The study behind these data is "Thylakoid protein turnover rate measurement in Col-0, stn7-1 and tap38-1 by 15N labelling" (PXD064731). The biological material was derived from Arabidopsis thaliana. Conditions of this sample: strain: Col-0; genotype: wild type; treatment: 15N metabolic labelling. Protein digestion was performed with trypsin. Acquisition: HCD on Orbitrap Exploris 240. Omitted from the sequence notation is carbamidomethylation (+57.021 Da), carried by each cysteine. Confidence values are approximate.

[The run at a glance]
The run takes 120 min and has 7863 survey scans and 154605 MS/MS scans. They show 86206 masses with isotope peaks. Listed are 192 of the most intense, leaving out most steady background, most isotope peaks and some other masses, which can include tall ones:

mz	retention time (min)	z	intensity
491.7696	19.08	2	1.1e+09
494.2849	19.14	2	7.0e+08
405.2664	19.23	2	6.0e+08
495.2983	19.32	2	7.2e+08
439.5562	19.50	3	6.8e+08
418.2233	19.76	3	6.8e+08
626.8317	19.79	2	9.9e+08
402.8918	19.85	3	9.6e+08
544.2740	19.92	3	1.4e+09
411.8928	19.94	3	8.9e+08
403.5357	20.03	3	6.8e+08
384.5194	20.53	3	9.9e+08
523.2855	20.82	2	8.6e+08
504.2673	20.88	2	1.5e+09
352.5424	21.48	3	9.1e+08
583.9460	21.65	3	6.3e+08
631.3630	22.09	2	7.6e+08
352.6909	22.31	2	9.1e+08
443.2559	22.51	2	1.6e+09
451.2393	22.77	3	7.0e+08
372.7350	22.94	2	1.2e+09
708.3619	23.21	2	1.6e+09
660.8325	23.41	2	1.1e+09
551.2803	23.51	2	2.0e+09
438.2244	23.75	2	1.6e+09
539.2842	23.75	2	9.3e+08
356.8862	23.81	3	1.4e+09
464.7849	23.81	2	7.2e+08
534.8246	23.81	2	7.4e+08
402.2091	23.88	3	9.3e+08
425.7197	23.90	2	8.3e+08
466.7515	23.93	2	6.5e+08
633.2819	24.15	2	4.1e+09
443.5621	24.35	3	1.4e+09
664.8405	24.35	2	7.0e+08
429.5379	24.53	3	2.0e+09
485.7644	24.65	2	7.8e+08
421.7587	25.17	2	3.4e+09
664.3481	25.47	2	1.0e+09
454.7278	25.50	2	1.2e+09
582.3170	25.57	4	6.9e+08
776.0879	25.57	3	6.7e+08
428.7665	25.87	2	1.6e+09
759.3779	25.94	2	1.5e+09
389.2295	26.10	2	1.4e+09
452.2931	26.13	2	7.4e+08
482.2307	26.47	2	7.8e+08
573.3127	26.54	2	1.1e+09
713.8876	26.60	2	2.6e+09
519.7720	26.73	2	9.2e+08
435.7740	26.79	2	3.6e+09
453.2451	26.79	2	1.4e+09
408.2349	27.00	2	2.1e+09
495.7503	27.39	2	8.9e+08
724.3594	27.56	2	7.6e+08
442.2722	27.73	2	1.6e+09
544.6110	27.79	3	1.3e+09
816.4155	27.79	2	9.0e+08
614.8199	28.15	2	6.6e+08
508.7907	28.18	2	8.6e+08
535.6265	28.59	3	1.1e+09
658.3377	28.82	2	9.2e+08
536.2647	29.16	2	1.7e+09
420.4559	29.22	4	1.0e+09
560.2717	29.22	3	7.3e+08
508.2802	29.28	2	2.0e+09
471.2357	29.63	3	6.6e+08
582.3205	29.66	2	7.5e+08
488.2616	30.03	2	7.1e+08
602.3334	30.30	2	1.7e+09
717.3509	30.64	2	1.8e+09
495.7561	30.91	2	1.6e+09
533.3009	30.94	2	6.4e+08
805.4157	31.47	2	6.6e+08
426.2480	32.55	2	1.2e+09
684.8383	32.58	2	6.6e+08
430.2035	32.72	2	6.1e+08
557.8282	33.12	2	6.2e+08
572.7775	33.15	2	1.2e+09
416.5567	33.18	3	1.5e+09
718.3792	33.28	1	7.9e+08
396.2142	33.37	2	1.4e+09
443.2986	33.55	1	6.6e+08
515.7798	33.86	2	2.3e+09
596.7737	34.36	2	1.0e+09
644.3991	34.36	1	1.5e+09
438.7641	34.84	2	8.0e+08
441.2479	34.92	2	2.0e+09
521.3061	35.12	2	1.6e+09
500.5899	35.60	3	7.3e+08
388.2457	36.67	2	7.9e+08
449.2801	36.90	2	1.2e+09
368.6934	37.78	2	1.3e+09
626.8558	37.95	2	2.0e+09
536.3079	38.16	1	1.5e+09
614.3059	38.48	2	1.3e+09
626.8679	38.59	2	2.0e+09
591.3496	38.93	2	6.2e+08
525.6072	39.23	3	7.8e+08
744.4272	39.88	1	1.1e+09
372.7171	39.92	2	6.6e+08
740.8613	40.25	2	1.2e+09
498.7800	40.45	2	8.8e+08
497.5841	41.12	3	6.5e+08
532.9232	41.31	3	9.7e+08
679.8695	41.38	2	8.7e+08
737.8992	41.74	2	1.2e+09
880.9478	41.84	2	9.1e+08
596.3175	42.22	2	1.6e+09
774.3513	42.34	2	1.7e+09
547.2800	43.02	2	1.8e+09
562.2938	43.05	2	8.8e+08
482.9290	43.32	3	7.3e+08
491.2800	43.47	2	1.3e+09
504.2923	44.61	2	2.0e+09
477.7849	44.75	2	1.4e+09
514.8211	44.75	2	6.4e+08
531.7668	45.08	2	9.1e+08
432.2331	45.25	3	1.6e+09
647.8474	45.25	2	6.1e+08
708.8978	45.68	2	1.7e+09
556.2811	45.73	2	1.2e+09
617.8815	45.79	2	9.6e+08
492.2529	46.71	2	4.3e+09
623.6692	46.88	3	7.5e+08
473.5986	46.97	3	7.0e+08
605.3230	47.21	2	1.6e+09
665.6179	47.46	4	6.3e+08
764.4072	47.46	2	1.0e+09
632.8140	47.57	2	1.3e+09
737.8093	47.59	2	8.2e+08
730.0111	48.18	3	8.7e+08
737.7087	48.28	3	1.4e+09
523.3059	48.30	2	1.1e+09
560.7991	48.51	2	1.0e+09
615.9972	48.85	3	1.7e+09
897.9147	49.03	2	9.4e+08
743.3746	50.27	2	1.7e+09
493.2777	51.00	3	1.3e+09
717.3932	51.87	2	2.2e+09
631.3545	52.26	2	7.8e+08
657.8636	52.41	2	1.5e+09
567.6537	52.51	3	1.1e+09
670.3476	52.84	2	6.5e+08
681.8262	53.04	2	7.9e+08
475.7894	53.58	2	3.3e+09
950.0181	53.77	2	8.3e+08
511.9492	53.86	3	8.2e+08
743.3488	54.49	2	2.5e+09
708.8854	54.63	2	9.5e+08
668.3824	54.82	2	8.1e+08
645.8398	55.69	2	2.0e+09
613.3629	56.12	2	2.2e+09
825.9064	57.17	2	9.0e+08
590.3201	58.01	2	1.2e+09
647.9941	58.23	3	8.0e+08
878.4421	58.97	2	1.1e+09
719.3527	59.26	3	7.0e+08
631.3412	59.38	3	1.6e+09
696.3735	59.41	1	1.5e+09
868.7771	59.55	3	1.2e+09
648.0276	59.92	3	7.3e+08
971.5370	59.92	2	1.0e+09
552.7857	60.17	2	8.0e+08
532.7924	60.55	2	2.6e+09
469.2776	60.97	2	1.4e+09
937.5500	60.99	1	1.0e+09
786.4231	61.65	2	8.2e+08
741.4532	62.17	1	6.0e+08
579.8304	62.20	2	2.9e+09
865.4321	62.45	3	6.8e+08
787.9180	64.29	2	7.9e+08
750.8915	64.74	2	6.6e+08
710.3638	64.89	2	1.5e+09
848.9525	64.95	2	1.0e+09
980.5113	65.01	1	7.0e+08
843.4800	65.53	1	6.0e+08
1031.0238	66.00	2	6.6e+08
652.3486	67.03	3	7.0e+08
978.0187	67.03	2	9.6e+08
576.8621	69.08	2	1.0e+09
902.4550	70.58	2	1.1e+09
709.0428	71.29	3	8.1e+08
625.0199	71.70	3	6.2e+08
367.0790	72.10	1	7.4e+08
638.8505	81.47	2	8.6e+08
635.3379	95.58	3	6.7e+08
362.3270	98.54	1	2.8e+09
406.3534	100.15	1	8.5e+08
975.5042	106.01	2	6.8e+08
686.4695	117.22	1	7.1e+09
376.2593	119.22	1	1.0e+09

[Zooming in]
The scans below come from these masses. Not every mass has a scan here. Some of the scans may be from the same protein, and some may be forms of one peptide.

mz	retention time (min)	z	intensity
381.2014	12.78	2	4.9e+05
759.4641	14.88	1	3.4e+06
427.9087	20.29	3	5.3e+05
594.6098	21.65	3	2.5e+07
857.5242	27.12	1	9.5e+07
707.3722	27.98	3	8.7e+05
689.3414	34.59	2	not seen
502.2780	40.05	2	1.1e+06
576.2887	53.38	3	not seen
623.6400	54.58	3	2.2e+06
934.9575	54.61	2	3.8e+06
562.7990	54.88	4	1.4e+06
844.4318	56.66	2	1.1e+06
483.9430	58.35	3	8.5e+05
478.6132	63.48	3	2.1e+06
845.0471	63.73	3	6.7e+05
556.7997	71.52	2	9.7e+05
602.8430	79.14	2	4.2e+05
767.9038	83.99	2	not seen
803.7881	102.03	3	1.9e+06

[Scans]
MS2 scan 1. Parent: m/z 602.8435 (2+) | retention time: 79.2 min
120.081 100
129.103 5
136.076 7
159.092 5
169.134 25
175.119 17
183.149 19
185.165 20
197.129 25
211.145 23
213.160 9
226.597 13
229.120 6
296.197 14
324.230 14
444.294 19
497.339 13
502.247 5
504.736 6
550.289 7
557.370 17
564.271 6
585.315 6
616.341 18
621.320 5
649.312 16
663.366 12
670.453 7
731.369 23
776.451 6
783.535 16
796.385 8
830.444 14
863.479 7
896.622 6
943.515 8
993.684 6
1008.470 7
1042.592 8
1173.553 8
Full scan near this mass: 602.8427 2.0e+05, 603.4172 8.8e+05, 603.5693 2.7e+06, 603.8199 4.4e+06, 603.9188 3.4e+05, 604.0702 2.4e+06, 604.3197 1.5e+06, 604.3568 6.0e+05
Ions assigned: y1 +R 175.119, y4 +FMP 550.289, y5 +I 663.366, y6 +I 776.451, y7 +S 863.479, b2 +LD 229.120, F immonium 120.081
Call: LDLSIIFMPR
Confidence: 99%
Source protein: Peptide methionine sulfoxide reductase B1, chloroplastic (MSRB1, Q9C8M2)
Probably co-isolated: VLPLIIPILSK (2+), giving b2 213.160, y5 557.370, y6 670.453, y7 783.535, y8 896.622

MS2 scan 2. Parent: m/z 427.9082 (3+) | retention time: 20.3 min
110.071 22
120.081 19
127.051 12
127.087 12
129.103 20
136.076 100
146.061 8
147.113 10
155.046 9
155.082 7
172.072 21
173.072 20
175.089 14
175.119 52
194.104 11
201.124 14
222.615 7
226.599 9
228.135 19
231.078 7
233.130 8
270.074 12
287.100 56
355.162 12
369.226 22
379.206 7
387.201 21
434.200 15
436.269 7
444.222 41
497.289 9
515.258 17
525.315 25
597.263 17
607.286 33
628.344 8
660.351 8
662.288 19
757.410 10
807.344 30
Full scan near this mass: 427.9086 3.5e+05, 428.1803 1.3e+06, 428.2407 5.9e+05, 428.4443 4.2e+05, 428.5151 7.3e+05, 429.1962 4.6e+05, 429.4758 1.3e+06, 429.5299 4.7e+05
Ions assigned: y1 +R 175.119, y3 +PP 369.226, y4 +Q 497.289, y5 +Y 660.351, y6 +P 757.410, y6^2 379.206, b5 525.315, b2-NH3^2 120.081, b4-H2O 436.269, Y immonium 136.076
Call: RVPTAPYQPPR
Confidence: 99%
Source protein: Protein YIP (C24_LOCUS15524, A0A5S9XKZ3)

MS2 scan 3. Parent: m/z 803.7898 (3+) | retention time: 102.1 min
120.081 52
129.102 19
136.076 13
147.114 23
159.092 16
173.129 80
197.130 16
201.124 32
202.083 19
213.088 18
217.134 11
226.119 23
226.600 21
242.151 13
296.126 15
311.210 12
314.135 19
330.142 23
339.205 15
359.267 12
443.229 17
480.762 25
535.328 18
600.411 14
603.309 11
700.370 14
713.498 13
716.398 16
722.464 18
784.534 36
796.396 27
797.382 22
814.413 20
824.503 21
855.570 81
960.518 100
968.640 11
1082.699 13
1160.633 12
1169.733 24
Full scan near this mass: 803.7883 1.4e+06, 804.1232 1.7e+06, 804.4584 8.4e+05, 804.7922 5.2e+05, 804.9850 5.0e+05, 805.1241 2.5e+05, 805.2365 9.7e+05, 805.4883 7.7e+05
Ions assigned: y1 +K 147.114, y3 +VL 359.267, y5 +LQ 600.411, y6 +L 713.498, y7 +A 784.534, y8 +A 855.570, y10 +NI 1082.699, y11 +S 1169.733, b2 +NS 202.083, b3 +Q 330.142, b4 +L 443.229, b8 814.413, y1-H2O 129.102, b8-H2O 796.396, b8-NH3 797.382, internal PDT-H2O 296.126, internal PDT 314.135
Call: NSQLGNSIPDTISNIAALLQVLK
Confidence: 99%
Source protein: Protein disulfide isomerase pTAC5, chloroplastic (PTAC5, A1A6M1)

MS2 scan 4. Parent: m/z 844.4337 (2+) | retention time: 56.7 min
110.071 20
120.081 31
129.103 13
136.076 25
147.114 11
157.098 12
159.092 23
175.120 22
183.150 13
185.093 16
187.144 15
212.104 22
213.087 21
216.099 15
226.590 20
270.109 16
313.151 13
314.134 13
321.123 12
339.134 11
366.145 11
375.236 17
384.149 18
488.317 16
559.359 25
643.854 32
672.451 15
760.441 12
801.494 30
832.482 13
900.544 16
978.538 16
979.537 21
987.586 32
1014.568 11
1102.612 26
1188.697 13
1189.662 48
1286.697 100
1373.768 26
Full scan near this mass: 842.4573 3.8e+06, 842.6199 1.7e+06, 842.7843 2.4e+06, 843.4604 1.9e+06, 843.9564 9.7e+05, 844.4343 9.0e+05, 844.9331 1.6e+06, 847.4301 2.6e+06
Ions assigned: y1 +R 175.120, y3 +SL 375.236, y4 +L 488.317, y5 +A 559.359, y6 +L 672.451, y7 +E 801.494, y8 +V 900.544, y9 +S 987.586, y10 +D 1102.612, y11 +S 1189.662, y12 +P 1286.697, y12^2 643.854, b3-H2O 270.109, b4-H2O 384.149, internal PS-CO 157.098, internal PS 185.093, internal NP 212.104, internal TN 216.099, internal TNP 313.151
Call: EGTNPSDSVELALSLR
Confidence: 99%
Source protein: hypothetical protein (At3g07670, A0A384KCR9)

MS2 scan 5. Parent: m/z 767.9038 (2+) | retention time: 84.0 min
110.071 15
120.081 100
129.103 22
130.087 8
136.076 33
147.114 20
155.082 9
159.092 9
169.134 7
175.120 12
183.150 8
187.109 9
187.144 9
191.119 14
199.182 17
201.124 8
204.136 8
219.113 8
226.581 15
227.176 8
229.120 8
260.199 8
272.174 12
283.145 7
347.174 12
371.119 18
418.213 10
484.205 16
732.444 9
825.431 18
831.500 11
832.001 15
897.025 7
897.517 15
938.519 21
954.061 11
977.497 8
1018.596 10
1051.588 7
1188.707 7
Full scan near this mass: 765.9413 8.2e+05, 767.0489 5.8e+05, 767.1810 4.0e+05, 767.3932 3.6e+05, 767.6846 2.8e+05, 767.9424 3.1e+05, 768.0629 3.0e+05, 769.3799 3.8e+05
Ions assigned: y1 +R 175.120, y2 +P 272.174, y7 825.431, y8 +L 938.519, y9 +L 1051.588, b4 371.119, b5 +L 484.205, internal LL-CO 199.182, internal LS 201.124, internal LL 227.176, F immonium 120.081, Y immonium 136.076
Call: SN[-17.0265]GELLLSYGFVPR
Confidence: 35%
Source protein: hypothetical protein (At3g07670, A0A384KCR9), if the peptide is right

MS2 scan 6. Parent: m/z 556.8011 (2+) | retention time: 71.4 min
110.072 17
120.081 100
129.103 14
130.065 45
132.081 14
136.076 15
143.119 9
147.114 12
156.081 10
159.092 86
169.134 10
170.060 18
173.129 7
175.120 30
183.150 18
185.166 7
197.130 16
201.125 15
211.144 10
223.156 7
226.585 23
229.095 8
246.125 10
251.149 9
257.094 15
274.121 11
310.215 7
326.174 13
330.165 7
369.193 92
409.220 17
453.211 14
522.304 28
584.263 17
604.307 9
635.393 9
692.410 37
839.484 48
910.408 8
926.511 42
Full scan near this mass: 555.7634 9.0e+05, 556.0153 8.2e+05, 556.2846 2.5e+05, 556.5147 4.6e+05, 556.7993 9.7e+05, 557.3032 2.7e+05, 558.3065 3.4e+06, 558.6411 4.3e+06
Ions assigned: y1 +R 175.120, y3 +FS 409.220, y4 +L 522.304, y5 +I 635.393, y6 +G 692.410, y7 +F 839.484, y8 +S 926.511, b2 +WS 274.121, a2 246.125, F immonium 120.081, W immonium 159.092
Call: WSFGILFSR
Confidence: 99%
Source protein: hypothetical protein (At3g07670, A0A384KCR9)

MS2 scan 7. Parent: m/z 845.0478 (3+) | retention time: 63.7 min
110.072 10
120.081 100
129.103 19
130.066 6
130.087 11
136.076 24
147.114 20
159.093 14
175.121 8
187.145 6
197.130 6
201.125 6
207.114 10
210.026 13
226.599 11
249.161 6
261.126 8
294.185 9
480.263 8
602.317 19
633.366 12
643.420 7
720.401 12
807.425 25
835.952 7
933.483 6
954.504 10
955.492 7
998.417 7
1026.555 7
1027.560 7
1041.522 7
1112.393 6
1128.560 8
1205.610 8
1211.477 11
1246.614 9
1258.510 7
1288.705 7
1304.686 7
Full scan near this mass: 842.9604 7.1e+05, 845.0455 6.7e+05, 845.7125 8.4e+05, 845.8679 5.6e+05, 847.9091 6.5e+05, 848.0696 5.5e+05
Ions assigned: y1 +K 147.114, y7 633.366, y8 +S 720.401, y9 +S 807.425, y10 +F 954.504, y11 +S 1041.522, y12 +S 1128.560, b9 998.417, b11 +ME 1258.510, y1-H2O 129.103, y1-NH3 130.087, F immonium 120.081, Y immonium 136.076
Call: LGFYSGEEDMEFSSFSSGTASAVK
Confidence: 90%
Source protein: Protein disulfide isomerase pTAC5, chloroplastic (PTAC5, A1A6M1)

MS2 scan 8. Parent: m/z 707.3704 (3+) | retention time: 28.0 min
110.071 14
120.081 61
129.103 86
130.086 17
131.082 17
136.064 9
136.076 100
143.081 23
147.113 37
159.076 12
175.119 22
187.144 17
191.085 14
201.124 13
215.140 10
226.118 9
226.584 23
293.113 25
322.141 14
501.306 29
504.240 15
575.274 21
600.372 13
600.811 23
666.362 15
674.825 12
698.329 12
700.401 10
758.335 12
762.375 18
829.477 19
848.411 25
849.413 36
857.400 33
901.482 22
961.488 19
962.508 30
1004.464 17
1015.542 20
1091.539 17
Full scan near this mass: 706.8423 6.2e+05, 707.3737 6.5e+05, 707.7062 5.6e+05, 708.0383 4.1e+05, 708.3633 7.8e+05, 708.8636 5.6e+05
Ions assigned: y1 +K 147.113, y4 +PEK 501.306, y5 +V 600.372, y7 +TQ 829.477, b8 758.335, b9 +V 857.400, b10 +F 1004.464, y1-H2O 129.103, y1-NH3 130.086, F immonium 120.081
Call: KEEAGN[+0.9840]GAVFTSVTQVPEKK
Confidence: 80%
Source protein: Protein disulfide isomerase pTAC5, chloroplastic (PTAC5, A1A6M1), if the peptide is right

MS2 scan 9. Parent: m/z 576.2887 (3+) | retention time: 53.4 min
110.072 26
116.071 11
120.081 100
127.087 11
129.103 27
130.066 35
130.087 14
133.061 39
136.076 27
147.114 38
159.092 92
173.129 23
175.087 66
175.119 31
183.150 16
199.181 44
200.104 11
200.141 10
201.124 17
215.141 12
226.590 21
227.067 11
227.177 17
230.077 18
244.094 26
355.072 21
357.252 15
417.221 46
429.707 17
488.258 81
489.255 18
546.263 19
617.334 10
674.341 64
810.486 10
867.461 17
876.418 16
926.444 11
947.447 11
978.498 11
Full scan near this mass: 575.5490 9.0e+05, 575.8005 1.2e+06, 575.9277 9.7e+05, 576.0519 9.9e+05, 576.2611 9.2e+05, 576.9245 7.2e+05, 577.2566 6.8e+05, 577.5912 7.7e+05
Ions assigned: none made
Call: unknown

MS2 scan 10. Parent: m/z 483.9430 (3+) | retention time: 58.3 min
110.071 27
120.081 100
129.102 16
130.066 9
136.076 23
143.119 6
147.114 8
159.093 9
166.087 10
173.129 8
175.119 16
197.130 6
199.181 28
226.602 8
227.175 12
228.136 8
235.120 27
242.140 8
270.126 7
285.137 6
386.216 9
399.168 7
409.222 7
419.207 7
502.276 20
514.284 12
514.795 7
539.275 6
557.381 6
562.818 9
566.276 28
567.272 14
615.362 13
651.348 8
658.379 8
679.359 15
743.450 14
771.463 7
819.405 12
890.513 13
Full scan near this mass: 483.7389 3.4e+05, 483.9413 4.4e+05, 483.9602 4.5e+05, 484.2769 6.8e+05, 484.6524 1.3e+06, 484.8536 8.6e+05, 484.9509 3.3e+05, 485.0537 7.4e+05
Ions assigned: y1 +R 175.119, y3 +M[+15.9949]P 419.207, y4 +F 566.276, y5 +I 679.359, b6 658.379, b7 +I 771.463, y4-CH4SO 502.276, y5-CH4SO 615.362, F immonium 120.081
Call: TKLDLSIIFM[+15.9949]PR
Confidence: 90%
Source protein: Peptide methionine sulfoxide reductase B1, chloroplastic (MSRB1, Q9C8M2)

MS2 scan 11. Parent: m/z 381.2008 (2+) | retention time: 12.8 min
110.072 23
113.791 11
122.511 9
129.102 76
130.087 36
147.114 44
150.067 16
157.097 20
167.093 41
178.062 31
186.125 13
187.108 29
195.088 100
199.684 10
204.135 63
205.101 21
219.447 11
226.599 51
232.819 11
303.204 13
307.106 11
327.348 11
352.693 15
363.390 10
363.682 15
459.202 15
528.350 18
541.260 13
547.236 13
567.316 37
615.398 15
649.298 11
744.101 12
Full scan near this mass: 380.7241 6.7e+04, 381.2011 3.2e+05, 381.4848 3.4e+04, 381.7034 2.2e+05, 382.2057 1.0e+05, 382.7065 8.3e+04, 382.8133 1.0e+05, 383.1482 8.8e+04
Ions assigned: y1 +K 147.114, y2 +G 204.135, y3 +V 303.204, y5 +YT 567.316, y6^2 +H 352.693, b2 +GH 195.088, b4 +YT 459.202, y1-H2O 129.102, y1-NH3 130.087, y2-H2O 186.125, y2-NH3 187.108, a2 167.093, internal VG 157.097, H immonium 110.072
Call: GHYTVGK
Confidence: 90%
Source protein: Tubulin alpha-5 chain (TUBA5, B9DHQ0)

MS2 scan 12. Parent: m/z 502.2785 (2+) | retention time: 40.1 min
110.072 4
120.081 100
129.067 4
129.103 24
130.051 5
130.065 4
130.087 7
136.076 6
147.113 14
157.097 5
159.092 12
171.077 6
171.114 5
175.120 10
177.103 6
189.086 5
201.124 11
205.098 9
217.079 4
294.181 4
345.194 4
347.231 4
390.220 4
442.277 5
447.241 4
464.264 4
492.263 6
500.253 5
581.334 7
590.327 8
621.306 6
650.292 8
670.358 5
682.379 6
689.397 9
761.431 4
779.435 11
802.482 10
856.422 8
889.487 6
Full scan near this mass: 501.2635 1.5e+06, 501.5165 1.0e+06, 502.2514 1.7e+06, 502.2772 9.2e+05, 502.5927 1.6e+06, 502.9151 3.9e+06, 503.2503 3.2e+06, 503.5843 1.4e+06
Ions assigned: none made
Call: unidentified

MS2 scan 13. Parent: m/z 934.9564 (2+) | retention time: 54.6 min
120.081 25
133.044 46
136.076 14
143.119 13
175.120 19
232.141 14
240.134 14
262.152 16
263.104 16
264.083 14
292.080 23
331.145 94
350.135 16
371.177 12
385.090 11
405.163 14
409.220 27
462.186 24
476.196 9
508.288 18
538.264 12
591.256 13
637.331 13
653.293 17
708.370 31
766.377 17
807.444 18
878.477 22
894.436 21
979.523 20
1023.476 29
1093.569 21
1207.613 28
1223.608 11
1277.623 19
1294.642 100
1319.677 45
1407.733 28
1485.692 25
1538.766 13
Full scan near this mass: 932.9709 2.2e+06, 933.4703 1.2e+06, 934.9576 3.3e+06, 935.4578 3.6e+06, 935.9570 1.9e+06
Ions assigned: y1 +R 175.120, y2 +S 262.152, y3 +F 409.220, y4 +V 508.288, y5 +E 637.331, y6 +A 708.370, y7 +V 807.444, y8 +A 878.477, y9 +T 979.523, y10 +N 1093.569, y11 +N 1207.613, y12 +S 1294.642, y13 +I 1407.733, y14 +M 1538.766, b3 +AVC 331.145, b4 +M 462.186, y12-NH3 1277.623, a2 143.119, internal CM-CO 264.083, internal CM 292.080, internal CMI 405.163, F immonium 120.081, C(cam) immonium 133.044
Call: AVCMISNNTAVAEVFSR
Confidence: 99%
Source protein: Tubulin alpha-5 chain (TUBA5, B9DHQ0) (or a close relative)

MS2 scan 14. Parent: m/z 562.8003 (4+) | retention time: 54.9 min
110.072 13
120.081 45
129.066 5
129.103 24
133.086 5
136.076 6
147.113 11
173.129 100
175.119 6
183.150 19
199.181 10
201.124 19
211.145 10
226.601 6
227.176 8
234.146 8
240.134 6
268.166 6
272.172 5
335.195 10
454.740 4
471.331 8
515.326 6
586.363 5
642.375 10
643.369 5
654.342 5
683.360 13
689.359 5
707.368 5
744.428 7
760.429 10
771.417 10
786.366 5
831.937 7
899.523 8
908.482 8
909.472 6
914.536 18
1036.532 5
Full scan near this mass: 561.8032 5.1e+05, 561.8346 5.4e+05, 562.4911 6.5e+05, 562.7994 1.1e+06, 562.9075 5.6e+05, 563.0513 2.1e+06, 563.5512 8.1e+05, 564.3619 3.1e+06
Ions assigned: y1 +R 175.119, y2 +P 272.172, y5 +WAL 642.375, y6 +E 771.417, y7 +H 908.482, y7^2 454.740, y8 +Q 1036.532, y11^2 +DII 689.359, y14^2 +DGL 831.937, y18^3 683.360, b2 +SL 201.124, b3-H2O 240.134, a2 173.129, internal GA 129.066, internal LP-CO 183.150, internal II-CO 199.181, internal LP 211.145, internal II 227.176, H immonium 110.072
Call: SLGAEKDGLDIIQHEWALPR
Confidence: 90%
Source protein: ER membrane protein complex subunit 3 (At4g12590, Q9SU27)

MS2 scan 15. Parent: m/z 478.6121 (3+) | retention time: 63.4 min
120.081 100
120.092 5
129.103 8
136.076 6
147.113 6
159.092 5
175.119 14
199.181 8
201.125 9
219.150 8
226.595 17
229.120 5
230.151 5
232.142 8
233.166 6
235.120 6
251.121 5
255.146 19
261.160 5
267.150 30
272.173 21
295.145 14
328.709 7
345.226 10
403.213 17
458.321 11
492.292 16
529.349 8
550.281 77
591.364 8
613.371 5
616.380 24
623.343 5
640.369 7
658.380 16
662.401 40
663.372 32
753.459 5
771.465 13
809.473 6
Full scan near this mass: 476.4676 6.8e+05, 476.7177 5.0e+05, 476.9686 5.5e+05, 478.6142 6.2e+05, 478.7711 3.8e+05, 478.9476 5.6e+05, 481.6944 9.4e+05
Against scan 10, this peptide measures about 15.99 Da lighter. The peaks in common include scan 10's b6, b7 and y1. Shifted by that mass: that scan's y3 to 403.213, y4 to 550.281, y5 to 663.372.
Ions assigned: y1 +R 175.119, y2 +P 272.173, y3 +M 403.213, y4 +F 550.281, y5 +I 663.372, b2 +TK 230.151, b6 658.380, b7 +I 771.465, y2-NH3 255.146, b6-H2O 640.369, b7-H2O 753.459, internal LS 201.125, internal LD 229.120, internal IF-CO 233.166, internal IF 261.160, F immonium 120.081
Call: TKLDLSIIFMPR
Confidence: 99%
Source protein: Peptide methionine sulfoxide reductase B1, chloroplastic (MSRB1, Q9C8M2)
Probably co-isolated: FFAVGLFR (2+), giving b2 295.145, y4 492.292, y5 591.364, y6 662.401, y7 809.473

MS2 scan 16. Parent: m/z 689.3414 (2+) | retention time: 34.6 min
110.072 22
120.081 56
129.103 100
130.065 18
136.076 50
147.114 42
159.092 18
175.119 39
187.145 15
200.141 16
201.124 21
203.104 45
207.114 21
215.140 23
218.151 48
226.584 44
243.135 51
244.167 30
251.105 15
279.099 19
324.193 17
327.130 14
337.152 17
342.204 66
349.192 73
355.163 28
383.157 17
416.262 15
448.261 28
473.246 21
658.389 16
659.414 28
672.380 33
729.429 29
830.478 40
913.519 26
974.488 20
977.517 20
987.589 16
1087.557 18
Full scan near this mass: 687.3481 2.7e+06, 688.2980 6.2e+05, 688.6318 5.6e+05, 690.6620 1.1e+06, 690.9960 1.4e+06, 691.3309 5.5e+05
Ions assigned: y1 +R 175.119, y3 +LQ 416.262, y5 +EL 658.389, y6 +A 729.429, y7 +T 830.478, y8 +M[+15.9949] 977.517, y8-CH4SO 913.519, b4-H2O 383.157
Call: EDGVM[+15.9949]TAELLQR
Confidence: 90%
Source protein: Protein disulfide isomerase pTAC5, chloroplastic (PTAC5, A1A6M1)

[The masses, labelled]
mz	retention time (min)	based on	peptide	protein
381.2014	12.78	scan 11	GHYTVGK	TUBA5
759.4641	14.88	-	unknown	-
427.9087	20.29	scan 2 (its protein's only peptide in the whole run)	RVPTAPYQPPR	Protein YIP (A0A5S9XKZ3) (rests on one peptide)
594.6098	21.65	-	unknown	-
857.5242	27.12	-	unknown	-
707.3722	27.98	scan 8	KEEAGN[+0.9840]GAVFTSVTQVPEKK (uncertain)	PTAC5, if the peptide is right
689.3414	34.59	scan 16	EDGVM[+15.9949]TAELLQR	PTAC5
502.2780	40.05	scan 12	unknown	-
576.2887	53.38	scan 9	unknown	-
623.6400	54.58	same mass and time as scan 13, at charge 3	AVCMISNNTAVAEVFSR	TUBA5 (or a close relative)
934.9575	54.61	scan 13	AVCMISNNTAVAEVFSR	TUBA5 (or a close relative)
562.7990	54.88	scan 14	SLGAEKDGLDIIQHEWALPR	ER membrane protein complex subunit 3 (Q9SU27)
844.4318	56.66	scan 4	EGTNPSDSVELALSLR	hypothetical protein (A0A384KCR9)
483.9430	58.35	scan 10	TKLDLSIIFM[+15.9949]PR	MSRB1
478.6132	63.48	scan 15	TKLDLSIIFMPR	MSRB1
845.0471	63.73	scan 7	LGFYSGEEDMEFSSFSSGTASAVK	PTAC5
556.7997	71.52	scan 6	WSFGILFSR	hypothetical protein (A0A384KCR9)
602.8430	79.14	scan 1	LDLSIIFMPR	MSRB1
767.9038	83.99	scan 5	SN[-17.0265]GELLLSYGFVPR (only a guess)	hypothetical protein (A0A384KCR9), if the peptide is right
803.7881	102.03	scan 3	NSQLGNSIPDTISNIAALLQVLK	PTAC5

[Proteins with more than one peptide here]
- Scans 1, 10 and 15: 2 peptides of Peptide methionine sulfoxide reductase B1, chloroplastic (MSRB1, Q9C8M2). These scans cover residues 147-158 of its 202 residues.
- Scans 3, 7 and 16: 3 peptides of Protein disulfide isomerase pTAC5, chloroplastic (PTAC5, A1A6M1). These scans cover residues 100-122, 197-220 and 230-241 of its 387 residues. Scan 8 may belong here too.
- Scans 4 and 6: 2 peptides of hypothetical protein (At3g07670, A0A384KCR9). These scans cover residues 239-247 and 322-337 of its 504 residues. Scan 5 may belong here too.
- Scans 11 and 13: 2 peptides of Tubulin alpha-5 chain (TUBA5, B9DHQ0). These scans cover residues 106-112 and 374-390 of its 450 residues. 1 of the peptides could also come from a close relative.